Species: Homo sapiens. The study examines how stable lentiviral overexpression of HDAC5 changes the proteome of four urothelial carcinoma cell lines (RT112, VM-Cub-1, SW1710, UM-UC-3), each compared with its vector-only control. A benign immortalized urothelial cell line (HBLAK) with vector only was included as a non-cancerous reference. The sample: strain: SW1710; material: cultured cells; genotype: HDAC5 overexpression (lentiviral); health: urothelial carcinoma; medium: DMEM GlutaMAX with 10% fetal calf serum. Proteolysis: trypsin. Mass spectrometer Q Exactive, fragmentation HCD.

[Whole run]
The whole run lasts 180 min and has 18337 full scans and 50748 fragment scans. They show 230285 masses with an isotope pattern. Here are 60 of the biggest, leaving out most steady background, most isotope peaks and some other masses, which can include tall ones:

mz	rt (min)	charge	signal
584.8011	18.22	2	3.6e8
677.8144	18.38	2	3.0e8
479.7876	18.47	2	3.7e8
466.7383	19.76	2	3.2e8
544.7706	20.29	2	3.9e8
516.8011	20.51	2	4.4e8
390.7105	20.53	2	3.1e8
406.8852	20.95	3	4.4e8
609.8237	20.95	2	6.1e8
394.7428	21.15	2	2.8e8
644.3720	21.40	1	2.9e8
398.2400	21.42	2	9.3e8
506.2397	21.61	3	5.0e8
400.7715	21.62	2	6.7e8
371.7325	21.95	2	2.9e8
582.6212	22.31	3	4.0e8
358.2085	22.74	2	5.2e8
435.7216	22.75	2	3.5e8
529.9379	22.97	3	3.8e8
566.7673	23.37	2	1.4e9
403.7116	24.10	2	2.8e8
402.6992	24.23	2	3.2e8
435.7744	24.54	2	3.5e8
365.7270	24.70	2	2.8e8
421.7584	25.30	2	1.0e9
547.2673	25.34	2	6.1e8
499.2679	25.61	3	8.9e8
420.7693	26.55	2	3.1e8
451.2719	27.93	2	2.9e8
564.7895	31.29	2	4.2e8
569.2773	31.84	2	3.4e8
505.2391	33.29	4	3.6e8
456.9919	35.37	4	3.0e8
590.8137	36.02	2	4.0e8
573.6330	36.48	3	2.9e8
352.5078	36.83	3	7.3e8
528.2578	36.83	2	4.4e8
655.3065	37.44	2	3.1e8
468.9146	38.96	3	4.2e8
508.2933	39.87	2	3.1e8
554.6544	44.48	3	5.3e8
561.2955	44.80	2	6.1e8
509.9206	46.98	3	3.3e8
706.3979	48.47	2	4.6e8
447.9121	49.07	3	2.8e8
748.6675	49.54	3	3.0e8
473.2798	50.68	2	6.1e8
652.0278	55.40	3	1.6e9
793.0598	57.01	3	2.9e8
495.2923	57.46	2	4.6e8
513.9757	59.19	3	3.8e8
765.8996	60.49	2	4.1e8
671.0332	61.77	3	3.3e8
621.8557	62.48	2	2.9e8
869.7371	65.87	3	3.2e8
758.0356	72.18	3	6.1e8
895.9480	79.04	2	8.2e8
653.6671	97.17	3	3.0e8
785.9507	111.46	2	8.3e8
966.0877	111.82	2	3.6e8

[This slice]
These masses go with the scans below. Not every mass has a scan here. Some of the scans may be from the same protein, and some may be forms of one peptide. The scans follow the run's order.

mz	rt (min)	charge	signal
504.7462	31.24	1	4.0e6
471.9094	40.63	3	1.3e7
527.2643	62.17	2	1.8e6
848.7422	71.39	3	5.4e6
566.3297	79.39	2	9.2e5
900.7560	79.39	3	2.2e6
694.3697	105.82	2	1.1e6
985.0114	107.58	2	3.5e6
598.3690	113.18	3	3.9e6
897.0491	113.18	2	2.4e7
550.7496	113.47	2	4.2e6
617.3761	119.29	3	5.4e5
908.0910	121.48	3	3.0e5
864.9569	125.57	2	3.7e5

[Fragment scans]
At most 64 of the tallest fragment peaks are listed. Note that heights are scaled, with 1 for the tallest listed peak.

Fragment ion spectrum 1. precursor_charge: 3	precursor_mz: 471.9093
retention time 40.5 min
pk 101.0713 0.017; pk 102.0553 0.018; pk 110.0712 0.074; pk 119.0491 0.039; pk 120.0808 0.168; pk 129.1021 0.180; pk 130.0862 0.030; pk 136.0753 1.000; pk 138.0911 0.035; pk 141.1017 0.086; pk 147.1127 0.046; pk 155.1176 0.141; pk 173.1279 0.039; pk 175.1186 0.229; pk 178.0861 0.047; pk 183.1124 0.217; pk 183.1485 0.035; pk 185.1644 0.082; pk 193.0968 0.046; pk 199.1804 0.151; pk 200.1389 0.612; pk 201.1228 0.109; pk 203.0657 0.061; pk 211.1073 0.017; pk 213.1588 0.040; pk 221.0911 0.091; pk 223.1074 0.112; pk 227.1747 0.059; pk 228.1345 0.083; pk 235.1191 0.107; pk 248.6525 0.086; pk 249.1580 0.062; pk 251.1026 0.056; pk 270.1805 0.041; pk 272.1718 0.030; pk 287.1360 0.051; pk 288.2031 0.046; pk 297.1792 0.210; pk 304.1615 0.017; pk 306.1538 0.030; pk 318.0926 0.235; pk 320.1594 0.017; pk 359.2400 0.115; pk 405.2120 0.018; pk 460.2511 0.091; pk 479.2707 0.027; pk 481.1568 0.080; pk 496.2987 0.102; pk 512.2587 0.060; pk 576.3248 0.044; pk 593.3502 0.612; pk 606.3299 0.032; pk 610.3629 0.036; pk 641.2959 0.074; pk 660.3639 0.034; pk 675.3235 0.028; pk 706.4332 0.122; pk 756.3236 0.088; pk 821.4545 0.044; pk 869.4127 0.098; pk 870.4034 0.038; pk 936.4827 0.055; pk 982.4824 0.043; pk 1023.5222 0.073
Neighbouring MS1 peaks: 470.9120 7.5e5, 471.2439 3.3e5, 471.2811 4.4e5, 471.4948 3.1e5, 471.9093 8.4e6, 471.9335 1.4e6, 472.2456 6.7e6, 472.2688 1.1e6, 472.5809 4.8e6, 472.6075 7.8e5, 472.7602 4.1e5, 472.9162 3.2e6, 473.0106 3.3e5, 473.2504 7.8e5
Assigned peaks: 175.1186: y1+ +R, 288.2031: y2+ +L, 359.2400: y3+ +A, 496.2987: y4+ +H, 248.6525: y4++, 593.3502: y5+ +P, 297.1792: y5++, 706.4332: y6+ +I, 821.4545: y7+ +D, 936.4827: y8+ +D, 1023.5222: y9+ +S, 512.2587: y9++, 228.1345: b2+ +NL, 479.2707: y4-NH3+, 576.3248: y5-NH3+, 211.1073: b2-NH3+, 200.1389: a2+, 203.0657: internal SD, 223.1074: internal YS-CO, 235.1191: internal PH, 251.1026: internal YS, 306.1538: internal PHA, 318.0926: internal SDD, 481.1568: internal YSDD, 110.0712: imm H, 136.0753: imm Y
Best candidate: NLYSDDIPHALR
Estimated confidence: near certain
Runners-up: none

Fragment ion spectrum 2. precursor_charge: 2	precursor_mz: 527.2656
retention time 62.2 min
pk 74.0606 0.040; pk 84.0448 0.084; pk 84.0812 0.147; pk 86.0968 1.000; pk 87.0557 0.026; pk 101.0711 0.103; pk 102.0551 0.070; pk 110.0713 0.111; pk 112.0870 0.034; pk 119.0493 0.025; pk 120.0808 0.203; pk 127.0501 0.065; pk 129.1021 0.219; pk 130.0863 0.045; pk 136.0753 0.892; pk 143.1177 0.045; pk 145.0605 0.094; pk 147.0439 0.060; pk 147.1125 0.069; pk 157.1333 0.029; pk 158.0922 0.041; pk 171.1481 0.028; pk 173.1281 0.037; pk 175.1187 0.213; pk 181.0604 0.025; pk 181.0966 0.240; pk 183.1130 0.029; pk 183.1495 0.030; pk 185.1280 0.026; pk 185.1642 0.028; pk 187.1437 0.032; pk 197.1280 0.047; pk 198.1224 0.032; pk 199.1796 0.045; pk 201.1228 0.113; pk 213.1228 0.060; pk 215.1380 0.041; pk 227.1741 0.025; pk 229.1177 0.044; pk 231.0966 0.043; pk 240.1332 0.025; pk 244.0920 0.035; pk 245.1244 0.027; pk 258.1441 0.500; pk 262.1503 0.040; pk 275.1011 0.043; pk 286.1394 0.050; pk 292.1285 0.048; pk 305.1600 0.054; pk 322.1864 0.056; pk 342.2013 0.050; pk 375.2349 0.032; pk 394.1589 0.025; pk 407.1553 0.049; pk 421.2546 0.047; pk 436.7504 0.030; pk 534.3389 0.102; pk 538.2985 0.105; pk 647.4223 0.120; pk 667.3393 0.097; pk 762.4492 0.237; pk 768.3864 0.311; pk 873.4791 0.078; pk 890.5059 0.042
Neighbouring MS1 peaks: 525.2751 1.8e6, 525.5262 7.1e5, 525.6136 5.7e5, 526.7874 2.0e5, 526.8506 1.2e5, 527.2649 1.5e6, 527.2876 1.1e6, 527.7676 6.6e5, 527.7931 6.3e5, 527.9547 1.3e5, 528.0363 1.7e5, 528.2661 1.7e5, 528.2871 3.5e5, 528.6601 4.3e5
Assigned peaks: 175.1187: y1+ +R, 262.1503: y2+ +S, 375.2349: y3+ +I, 538.2985: y4+ +Y, 667.3393: y5+ +E, 258.1441: b2+ +EK, 158.0922: y1-NH3+, 245.1244: y2-NH3+, 240.1332: b2-H2O+, 102.0551: a1+, 173.1281: internal IS-CO, 183.1130: internal IS-H2O, 201.1228: internal IS, 84.0448: imm E-H2O, 84.0812: imm K-NH3, 86.0968: imm L/I, 112.0870: imm R-NH3, 136.0753: imm Y
Best candidate: EKEEYISR
Estimated confidence: near certain
Runners-up: none
Looks chimeric with: YQDILVFR, 2+, precursor 527.29. Ions: 292.1285: b2+, 322.1864: y2+, 407.1553: b3+, 421.2546: y3+, 534.3389: y4+, 647.4223: y5+, 762.4492: y6+, 890.5059: y7+

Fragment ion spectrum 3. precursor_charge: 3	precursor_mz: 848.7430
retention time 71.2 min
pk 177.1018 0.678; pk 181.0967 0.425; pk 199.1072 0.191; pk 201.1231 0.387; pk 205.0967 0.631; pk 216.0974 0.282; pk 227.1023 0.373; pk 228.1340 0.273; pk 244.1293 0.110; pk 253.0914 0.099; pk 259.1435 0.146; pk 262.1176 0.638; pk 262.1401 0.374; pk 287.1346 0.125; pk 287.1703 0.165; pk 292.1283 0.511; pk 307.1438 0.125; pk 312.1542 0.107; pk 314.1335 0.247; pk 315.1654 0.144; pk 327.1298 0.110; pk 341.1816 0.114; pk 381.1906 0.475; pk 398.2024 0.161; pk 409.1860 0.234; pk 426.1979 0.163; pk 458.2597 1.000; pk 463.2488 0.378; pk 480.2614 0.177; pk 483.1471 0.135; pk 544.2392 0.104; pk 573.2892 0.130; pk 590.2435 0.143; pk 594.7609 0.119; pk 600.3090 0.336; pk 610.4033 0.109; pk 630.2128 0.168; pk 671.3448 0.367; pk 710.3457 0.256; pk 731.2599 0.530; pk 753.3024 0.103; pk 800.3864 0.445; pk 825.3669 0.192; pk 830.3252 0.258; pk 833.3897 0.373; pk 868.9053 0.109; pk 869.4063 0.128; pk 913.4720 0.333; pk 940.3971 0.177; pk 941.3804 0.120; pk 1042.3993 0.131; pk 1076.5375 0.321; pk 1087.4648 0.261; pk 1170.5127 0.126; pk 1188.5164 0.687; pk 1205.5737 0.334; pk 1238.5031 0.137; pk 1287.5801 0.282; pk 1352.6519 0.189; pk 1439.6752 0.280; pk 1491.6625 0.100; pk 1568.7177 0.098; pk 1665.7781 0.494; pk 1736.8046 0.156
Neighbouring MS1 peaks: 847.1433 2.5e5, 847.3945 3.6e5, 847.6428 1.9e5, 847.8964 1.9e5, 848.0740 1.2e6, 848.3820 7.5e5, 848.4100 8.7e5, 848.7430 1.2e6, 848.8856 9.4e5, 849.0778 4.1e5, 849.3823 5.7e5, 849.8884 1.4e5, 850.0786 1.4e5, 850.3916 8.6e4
Assigned peaks: 869.4063: y7+, 1439.6752: y12+, 1568.7177: y13+ +E, 1076.5375: y18++, 426.1979: y7-H2O++
Best candidate: DYNVAKWVEDVNKNTEGPYFR
Estimated confidence: toss-up
Runners-up: M[Oxidation]GWGGGGGC[Carbamidomethyl]TPRPPIHQQPPERR [long shot]

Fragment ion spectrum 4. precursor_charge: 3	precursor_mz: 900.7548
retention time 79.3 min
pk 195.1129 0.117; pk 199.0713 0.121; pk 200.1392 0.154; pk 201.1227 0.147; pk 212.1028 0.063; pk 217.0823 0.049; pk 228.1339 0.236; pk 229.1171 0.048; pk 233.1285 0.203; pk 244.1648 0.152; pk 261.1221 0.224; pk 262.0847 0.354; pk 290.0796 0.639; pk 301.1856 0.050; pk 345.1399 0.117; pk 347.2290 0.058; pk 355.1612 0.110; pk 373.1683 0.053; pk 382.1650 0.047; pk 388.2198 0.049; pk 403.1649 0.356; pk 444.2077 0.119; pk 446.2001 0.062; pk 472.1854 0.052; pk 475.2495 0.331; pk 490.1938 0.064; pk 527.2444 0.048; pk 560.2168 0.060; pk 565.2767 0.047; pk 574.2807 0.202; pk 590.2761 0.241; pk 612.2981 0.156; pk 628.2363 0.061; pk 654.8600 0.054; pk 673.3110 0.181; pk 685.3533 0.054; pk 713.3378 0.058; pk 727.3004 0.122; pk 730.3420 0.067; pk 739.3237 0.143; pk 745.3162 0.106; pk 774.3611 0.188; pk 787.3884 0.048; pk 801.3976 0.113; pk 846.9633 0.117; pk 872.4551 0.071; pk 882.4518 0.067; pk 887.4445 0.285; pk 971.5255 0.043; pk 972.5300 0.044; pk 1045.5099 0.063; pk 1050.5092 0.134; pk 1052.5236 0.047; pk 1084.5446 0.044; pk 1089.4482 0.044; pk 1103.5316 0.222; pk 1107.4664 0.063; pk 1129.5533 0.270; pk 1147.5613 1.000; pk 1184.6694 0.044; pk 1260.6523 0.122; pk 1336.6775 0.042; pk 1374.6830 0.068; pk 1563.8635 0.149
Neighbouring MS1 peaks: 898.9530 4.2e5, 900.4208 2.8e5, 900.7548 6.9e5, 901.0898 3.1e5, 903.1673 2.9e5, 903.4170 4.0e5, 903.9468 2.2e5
Assigned peaks: no assignments
Best candidate: no reliable match

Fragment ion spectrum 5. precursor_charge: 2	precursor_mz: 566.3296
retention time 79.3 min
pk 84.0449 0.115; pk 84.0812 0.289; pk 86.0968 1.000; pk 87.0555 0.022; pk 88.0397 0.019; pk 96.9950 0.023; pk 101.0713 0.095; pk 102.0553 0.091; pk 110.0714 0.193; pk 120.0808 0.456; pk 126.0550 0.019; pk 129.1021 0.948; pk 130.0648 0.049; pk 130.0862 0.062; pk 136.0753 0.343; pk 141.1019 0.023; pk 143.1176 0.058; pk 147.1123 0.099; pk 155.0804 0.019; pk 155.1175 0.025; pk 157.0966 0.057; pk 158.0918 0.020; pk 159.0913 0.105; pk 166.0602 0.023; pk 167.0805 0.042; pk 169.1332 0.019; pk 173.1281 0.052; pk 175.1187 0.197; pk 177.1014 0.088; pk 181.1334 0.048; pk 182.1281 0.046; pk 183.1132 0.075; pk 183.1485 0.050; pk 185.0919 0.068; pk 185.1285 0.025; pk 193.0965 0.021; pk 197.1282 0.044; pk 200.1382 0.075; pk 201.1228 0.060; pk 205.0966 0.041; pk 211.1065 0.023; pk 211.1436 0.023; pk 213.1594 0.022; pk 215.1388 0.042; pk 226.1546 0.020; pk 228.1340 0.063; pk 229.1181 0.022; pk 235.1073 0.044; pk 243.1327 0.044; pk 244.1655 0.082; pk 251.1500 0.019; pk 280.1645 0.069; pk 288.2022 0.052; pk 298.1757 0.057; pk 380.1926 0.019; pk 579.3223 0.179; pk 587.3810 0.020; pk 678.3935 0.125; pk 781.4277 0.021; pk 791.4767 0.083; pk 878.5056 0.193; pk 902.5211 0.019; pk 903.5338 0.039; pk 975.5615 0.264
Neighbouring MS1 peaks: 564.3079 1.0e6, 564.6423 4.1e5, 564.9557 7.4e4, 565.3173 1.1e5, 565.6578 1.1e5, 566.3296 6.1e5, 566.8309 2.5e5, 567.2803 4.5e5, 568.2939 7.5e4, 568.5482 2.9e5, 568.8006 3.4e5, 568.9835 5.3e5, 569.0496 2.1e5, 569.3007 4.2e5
Assigned peaks: 175.1187: y1+ +R, 288.2022: y2+ +I, 579.3223: y5+ +GSF, 678.3935: y6+ +V, 791.4767: y7+ +L, 878.5056: y8+ +S, 975.5615: y9+ +P, 157.0966: b1+ +[Carbamidomethyl]-V, 158.0918: y1-NH3+, 129.1021: a1+, 226.1546: a2+, 167.0805: internal PS-H2O, 173.1281: internal SL-CO, 183.1132: internal SL-H2O, 185.0919: internal PS, 201.1228: internal SL, 213.1594: internal LV, 235.1073: internal SF, 280.1645: internal PSL-H2O, 298.1757: internal PSL, 86.0968: imm L/I, 120.0808: imm F
Best candidate: [Carbamidomethyl]-VPSLVGSFIR
Estimated confidence: very likely
Runners-up: none

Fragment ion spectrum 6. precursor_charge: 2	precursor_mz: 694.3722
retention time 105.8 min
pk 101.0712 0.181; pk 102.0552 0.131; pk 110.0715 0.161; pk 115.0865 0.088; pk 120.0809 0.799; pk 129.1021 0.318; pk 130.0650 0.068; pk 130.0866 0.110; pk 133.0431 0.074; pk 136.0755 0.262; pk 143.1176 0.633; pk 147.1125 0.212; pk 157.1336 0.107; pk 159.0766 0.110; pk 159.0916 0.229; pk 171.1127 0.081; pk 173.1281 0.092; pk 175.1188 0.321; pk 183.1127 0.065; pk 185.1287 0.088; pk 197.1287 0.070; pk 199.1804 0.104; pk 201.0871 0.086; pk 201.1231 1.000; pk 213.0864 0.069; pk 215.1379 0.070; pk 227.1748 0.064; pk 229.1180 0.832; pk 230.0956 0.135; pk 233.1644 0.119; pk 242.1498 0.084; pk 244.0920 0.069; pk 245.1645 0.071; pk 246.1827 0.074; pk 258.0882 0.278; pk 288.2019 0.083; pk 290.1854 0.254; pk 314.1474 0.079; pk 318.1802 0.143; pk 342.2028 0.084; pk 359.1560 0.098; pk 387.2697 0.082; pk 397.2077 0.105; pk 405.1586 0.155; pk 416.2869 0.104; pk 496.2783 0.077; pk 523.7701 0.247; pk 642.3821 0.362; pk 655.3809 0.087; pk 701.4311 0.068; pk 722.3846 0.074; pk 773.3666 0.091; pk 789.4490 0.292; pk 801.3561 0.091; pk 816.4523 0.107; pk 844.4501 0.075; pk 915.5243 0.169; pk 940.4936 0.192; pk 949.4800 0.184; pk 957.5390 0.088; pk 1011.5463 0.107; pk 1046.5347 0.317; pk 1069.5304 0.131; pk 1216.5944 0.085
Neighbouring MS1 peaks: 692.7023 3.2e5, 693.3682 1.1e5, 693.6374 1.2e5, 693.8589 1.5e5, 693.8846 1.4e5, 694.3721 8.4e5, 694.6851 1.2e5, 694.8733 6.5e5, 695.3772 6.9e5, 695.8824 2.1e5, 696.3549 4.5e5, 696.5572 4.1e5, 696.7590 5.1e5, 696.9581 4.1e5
Assigned peaks: 147.1125: y1+ +K, 246.1827: y2+ +V, 416.2869: y4+ +GL, 642.3821: y6+ +PE, 789.4490: y7+ +F, 949.4800: y8+ +C[Carbamidomethyl], 1046.5347: y9+ +P, 523.7701: y9++, 229.1180: b2+ +DL, 342.2028: b3+ +L, 129.1021: y1-H2O+, 130.0866: y1-NH3+, 201.1231: a2+, 143.1176: internal GL-CO, 171.1127: internal GL, 199.1804: internal LL-CO, 227.1748: internal LL, 230.0956: internal PC[Carbamidomethyl]-CO, 258.0882: internal PC[Carbamidomethyl], 397.2077: internal PEGL, 405.1586: internal PC[Carbamidomethyl]F, 496.2783: internal PEGLV, 102.0552: imm E, 120.0809: imm F, 133.0431: imm C(cam)
Best candidate: DLLPC[Carbamidomethyl]FPEGLVK
Estimated confidence: very likely
Runners-up: none

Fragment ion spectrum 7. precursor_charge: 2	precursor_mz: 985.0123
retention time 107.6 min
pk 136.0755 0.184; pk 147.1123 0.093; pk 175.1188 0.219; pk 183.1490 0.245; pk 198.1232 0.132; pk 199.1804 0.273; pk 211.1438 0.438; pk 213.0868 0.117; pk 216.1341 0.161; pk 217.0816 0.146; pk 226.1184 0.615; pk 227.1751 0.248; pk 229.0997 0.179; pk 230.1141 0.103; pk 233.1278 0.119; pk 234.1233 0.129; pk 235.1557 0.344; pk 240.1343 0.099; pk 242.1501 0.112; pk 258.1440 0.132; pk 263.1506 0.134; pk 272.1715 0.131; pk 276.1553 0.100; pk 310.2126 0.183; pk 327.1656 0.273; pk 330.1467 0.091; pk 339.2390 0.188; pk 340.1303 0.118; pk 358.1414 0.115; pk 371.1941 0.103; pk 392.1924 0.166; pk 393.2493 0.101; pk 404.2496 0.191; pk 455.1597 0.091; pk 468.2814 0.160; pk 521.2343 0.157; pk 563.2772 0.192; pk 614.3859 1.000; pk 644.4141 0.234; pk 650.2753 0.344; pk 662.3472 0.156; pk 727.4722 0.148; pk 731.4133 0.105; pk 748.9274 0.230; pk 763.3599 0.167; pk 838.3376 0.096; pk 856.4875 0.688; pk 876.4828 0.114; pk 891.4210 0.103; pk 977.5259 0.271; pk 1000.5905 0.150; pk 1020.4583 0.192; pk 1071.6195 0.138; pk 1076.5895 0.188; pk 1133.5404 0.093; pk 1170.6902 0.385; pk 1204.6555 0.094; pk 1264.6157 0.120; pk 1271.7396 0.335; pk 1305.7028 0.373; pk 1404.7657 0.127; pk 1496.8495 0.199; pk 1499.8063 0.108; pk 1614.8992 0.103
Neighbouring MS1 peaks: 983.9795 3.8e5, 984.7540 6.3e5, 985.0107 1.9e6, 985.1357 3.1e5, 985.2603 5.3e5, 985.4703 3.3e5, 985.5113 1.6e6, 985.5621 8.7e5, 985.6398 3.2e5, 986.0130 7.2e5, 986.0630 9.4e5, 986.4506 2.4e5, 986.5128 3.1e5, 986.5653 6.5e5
Assigned peaks: 147.1123: y1+ +K, 276.1553: y2+ +E, 404.2496: y3+ +K, 614.3859: y5+ +PL, 727.4722: y6+ +L, 1000.5905: y8+ +C[Carbamidomethyl]L, 1170.6902: y10+ +GL, 1271.7396: y11+ +T, 1496.8495: y13+ +PQ, 748.9274: y13++, 358.1414: b3+ +C[Pyro-carbamidomethyl]IT, 258.1440: y2-H2O+, 340.1303: b3-H2O+, 455.1597: b4-H2O+, 838.3376: b8-H2O+, 229.0997: a2+, 330.1467: a3+, 327.1656: internal PQT, 339.2390: internal PLK, 468.2814: internal PLKE
Best candidate: C[Pyro-carbamidomethyl]ITDPQTGLC[Carbamidomethyl]LLPLKEK
Estimated confidence: likely
Runners-up: none

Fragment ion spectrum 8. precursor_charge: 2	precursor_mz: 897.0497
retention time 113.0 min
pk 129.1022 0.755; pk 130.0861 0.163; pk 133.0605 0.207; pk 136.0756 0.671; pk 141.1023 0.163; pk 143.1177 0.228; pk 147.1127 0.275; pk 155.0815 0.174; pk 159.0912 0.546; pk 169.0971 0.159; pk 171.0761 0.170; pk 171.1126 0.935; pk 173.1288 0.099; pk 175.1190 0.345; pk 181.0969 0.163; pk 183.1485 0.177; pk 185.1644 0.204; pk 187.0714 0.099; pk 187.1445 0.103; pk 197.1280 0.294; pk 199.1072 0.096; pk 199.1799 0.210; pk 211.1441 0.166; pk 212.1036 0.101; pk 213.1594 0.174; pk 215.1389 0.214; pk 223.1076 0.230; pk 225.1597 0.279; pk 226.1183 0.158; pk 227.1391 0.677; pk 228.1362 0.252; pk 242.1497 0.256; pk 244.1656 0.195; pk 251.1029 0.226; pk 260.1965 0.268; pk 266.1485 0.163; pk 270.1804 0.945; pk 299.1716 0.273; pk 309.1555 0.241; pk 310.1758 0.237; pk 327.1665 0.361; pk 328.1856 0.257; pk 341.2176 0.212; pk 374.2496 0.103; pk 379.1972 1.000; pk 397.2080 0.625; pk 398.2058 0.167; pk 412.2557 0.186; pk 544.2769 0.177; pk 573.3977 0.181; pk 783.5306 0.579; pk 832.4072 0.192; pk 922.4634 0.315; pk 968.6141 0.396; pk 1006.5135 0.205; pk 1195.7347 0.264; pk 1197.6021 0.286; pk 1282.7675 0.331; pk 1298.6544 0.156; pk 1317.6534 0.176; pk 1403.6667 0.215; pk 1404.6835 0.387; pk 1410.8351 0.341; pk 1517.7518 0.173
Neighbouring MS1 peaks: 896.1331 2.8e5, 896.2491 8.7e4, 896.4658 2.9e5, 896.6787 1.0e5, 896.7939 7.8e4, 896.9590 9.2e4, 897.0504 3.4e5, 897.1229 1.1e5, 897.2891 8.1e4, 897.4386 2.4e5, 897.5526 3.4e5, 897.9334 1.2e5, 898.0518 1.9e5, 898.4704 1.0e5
Assigned peaks: 147.1127: y1+ +K, 260.1965: y2+ +L, 573.3977: y5+ +SLL, 783.5306: y7+ +PL, 968.6141: y9+ +GQ, 1195.7347: y12+ +GGI, 1282.7675: y13+ +S, 1410.8351: y15+ +GA, 171.1126: b2+ +VA, 270.1804: b3+ +V, 129.1022: y1-H2O+, 130.0861: y1-NH3+, 143.1177: a2+, 228.1362: internal GGI, 242.1497: internal LGA, 299.1716: internal IGQ, 341.2176: internal AVLG
Best candidate: VAVLGASGGIGQPLSLLLK
Estimated confidence: near certain
Runners-up: none

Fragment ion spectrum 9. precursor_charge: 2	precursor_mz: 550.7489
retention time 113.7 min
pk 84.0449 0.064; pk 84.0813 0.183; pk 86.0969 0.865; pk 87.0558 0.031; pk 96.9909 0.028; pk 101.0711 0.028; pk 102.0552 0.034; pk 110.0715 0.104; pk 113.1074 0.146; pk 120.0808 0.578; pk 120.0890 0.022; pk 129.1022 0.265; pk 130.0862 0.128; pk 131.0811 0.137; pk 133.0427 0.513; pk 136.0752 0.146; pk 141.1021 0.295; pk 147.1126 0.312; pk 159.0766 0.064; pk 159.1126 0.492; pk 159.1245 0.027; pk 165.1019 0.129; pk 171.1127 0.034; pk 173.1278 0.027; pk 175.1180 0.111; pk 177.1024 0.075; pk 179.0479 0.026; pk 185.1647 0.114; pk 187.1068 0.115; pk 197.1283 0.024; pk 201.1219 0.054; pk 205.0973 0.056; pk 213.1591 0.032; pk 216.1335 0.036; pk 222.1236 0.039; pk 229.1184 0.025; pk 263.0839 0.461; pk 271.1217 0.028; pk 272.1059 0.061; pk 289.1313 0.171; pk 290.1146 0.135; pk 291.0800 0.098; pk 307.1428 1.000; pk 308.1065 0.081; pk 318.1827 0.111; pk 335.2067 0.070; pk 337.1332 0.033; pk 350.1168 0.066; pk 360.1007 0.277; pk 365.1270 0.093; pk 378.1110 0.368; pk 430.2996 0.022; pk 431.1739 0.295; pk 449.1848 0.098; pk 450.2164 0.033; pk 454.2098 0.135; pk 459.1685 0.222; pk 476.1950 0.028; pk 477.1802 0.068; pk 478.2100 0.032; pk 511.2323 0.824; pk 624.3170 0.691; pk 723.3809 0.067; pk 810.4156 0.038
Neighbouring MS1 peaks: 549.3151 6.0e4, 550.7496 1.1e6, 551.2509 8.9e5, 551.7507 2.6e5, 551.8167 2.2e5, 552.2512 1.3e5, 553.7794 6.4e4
Assigned peaks: 147.1126: y1+ +K, 307.1428: y2+ +C[Carbamidomethyl], 454.2098: y3+ +F, 511.2323: y4+ +G, 624.3170: y5+ +L, 723.3809: y6+ +V, 810.4156: y7+ +S, 291.0800: b2+ +C[Pyro-carbamidomethyl]F, 378.1110: b3+ +S, 477.1802: b4+ +V, 129.1022: y1-H2O+, 130.0862: y1-NH3+, 289.1313: y2-H2O+, 290.1146: y2-NH3+, 360.1007: b3-H2O+, 459.1685: b4-H2O+, 263.0839: a2+, 350.1168: a3+, 449.1848: a4+, 159.1126: internal SV-CO, 171.1127: internal LG, 177.1024: internal GF-CO, 185.1647: internal VL-CO, 187.1068: internal SV, 205.0973: internal GF, 213.1591: internal VL, 308.1065: internal FC[Carbamidomethyl], 318.1827: internal LGF, 365.1270: internal GFC[Carbamidomethyl], 478.2100: internal LGFC[Carbamidomethyl], 84.0813: imm K-NH3, 86.0969: imm L/I, 120.0808: imm F, 133.0427: imm C(cam)
Best candidate: C[Pyro-carbamidomethyl]FSVLGFC[Carbamidomethyl]K
Estimated confidence: likely
Runners-up: none

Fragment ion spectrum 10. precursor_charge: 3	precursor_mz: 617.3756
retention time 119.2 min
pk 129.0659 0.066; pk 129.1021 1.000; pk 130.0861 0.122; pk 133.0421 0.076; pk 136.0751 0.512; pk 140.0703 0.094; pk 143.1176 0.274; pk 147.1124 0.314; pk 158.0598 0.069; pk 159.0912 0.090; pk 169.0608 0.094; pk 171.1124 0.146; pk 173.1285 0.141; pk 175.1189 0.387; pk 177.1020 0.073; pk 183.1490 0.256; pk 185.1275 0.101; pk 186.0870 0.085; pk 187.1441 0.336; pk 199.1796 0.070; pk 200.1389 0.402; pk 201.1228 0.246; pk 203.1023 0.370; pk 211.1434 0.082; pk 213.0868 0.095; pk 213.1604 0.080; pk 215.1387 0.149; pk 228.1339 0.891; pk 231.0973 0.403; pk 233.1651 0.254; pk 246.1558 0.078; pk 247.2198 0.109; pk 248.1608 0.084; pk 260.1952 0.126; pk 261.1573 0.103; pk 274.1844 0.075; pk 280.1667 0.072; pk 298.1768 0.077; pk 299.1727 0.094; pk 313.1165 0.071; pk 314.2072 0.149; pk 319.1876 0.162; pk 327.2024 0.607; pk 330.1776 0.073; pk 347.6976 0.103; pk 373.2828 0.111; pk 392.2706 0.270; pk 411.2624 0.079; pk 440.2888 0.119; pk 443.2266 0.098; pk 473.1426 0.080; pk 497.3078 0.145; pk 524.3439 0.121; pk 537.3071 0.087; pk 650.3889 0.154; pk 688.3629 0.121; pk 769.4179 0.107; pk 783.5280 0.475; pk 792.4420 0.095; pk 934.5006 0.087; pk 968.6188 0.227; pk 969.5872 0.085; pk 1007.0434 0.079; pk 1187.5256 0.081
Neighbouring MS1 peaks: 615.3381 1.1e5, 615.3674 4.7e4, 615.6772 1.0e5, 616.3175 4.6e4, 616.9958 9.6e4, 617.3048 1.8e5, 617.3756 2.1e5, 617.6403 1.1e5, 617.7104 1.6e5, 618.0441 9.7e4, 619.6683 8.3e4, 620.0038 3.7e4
Against scan 8, the neutral mass is about 57.02 Da heavier. The peaks in common include that scan's y1+, y2+, y7+ and y9+. Shifted by that mass: that scan's b2+ to 228.1339, b3+ to 327.2024.
Assigned peaks: 147.1124: y1+ +K, 260.1952: y2+ +L, 373.2828: y3+ +L, 187.1441: y3++, 783.5280: y7+, 392.2706: y7++, 968.6188: y9+ +GQ, 228.1339: b2+ +[Carbamidomethyl]-VA, 327.2024: b3+ +V, 440.2888: b4+ +L, 497.3078: b5+ +G, 769.4179: b9+, 130.0861: y1-NH3+, 129.1021: a1+, 200.1389: a2+, 129.0659: internal GA, 143.1176: internal AV-CO, 171.1124: internal AV, 173.1285: internal LS-CO, 183.1490: internal PL-CO, 186.0870: internal GQ, 201.1228: internal LS, 211.1434: internal PL, 213.1604: internal VL, 280.1667: internal PLS-H2O, 298.1768: internal PLS, 299.1727: internal IGQ, 314.2072: internal LSL, 411.2624: internal PLSL, 524.3439: internal PLSLL
Best candidate: [Carbamidomethyl]-VAVLGASGGIGQPLSLLLK
Estimated confidence: likely
Runners-up: none

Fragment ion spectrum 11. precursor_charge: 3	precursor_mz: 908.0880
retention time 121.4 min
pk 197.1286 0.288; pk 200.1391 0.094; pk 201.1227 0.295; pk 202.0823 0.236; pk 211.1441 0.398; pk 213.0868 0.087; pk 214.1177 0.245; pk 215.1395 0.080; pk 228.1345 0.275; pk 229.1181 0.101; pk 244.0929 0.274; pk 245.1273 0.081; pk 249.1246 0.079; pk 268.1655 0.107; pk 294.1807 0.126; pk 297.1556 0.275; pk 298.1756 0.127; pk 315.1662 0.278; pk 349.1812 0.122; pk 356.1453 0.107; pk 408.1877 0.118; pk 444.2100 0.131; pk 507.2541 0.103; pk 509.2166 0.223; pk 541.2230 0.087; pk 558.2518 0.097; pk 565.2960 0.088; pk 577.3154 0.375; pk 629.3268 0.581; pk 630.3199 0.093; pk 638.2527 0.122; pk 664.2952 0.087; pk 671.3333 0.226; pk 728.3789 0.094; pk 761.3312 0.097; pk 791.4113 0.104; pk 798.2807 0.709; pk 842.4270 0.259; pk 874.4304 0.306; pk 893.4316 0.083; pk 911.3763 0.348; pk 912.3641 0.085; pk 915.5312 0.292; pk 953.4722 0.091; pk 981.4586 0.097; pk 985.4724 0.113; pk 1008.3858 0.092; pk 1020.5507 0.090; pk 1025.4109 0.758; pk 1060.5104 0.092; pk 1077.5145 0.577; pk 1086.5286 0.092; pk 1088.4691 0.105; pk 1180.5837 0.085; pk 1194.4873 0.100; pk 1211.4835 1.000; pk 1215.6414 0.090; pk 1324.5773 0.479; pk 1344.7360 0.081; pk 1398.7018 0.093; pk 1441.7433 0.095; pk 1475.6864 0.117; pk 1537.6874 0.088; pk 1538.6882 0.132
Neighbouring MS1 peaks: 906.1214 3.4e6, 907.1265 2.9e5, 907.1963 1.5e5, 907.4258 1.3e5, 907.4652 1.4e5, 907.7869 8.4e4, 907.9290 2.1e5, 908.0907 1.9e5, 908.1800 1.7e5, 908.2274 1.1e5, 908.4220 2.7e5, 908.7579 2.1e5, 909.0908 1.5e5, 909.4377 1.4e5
Assigned peaks: 349.1812: y3+ +SSR, 509.2166: y4+ +C[Carbamidomethyl], 638.2527: y5+ +E, 798.2807: y6+ +C[Carbamidomethyl], 911.3763: y7+ +I, 1025.4109: y8+ +N, 1211.4835: y9+ +W, 1324.5773: y10+ +L, 1537.6874: y12+ +NV, 202.0823: b2+ +NS, 315.1662: b3+ +I, 444.2100: b4+ +E, 558.2518: b5+ +N, 671.3333: b6+ +I, 985.4724: b9+ +ANE, 1398.7018: b13+, 245.1273: y2-NH3+, 1008.3858: y8-NH3+, 1194.4873: y9-NH3+, 297.1556: b3-H2O+, 541.2230: b5-NH3+, 200.1391: internal NI-CO, 201.1227: internal SI, 214.1177: internal VN, 228.1345: internal NI, 244.0929: internal EN, 1538.6882: y12+ isotope
Best candidate: NSIENIANETVNVLWNIC[Carbamidomethyl]EC[Carbamidomethyl]SSR
Estimated confidence: near certain
Runners-up: none

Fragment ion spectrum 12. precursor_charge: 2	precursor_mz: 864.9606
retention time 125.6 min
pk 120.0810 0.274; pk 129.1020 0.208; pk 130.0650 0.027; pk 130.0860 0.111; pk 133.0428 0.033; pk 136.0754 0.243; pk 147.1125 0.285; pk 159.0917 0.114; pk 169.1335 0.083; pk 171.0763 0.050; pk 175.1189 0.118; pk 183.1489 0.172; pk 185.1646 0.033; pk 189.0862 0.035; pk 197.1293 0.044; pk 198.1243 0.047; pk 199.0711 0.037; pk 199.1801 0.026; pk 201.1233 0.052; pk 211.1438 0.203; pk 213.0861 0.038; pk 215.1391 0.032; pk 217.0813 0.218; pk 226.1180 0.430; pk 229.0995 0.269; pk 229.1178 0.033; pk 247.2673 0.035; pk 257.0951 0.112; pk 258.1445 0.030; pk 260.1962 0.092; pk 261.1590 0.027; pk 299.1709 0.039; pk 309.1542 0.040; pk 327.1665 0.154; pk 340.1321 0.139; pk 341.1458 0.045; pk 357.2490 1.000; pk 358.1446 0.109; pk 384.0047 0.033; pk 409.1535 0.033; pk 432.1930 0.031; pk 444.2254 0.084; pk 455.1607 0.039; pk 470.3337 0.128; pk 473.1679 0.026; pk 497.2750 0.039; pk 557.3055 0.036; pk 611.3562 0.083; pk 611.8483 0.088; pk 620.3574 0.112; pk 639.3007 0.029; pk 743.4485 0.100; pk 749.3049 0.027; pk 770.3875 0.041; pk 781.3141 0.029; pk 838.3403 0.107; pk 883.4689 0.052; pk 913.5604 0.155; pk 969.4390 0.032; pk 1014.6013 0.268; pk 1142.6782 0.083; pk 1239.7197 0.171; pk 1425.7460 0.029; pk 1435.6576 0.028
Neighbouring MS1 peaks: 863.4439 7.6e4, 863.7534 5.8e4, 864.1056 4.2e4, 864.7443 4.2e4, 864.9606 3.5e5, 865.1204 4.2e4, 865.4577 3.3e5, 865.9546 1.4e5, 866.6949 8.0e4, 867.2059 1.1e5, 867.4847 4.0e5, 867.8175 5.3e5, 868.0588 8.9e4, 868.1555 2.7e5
Assigned peaks: 147.1125: y1+ +K, 260.1962: y2+ +L, 357.2490: y3+ +P, 470.3337: y4+ +L, 743.4485: y6+ +C[Carbamidomethyl]L, 913.5604: y8+ +GL, 1014.6013: y9+ +T, 1239.7197: y11+ +PQ, 620.3574: y11++, 129.1020: y1-H2O+, 130.0860: y1-NH3+, 611.3562: y11-H2O++, 611.8483: y11-NH3++, 969.4390: b9-NH3+, 133.0428: a1+, 309.1542: internal PQT-H2O, 327.1665: internal PQT, 341.1458: internal DPQ, 432.1930: internal TGLC[Carbamidomethyl], 444.2254: internal GLC[Carbamidomethyl]L, 497.2750: internal PQTGL
Best candidate: C[Carbamidomethyl]ITDPQTGLC[Carbamidomethyl]LLPLK
Estimated confidence: very likely
Runners-up: none

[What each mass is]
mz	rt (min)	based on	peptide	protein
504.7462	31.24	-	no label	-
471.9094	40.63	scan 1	NLYSDDIPHALR	EIF3E
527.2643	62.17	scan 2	EKEEYISR	GOLGA2
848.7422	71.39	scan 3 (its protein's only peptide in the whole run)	DYNVAKWVEDVNKNTEGPYFR (uncertain)	ADAM22, if the peptide is right (rests on one peptide)
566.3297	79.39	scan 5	[Carbamidomethyl]-VPSLVGSFIR	GSTO1
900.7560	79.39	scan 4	no label	-
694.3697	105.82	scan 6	DLLPC[Carbamidomethyl]FPEGLVK	RRP12
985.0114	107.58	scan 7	C[Pyro-carbamidomethyl]ITDPQTGLC[Carbamidomethyl]LLPLKEK (uncertain)	PLEC, if the peptide is right
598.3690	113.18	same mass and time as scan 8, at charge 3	VAVLGASGGIGQPLSLLLK	MDH2
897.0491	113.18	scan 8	VAVLGASGGIGQPLSLLLK	MDH2
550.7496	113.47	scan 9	C[Pyro-carbamidomethyl]FSVLGFC[Carbamidomethyl]K (uncertain)	XRCC5, if the peptide is right
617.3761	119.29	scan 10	[Carbamidomethyl]-VAVLGASGGIGQPLSLLLK (uncertain)	MDH2, if the peptide is right
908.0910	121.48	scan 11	NSIENIANETVNVLWNIC[Carbamidomethyl]EC[Carbamidomethyl]SSR	HEATR3
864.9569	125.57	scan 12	C[Carbamidomethyl]ITDPQTGLC[Carbamidomethyl]LLPLK	PLEC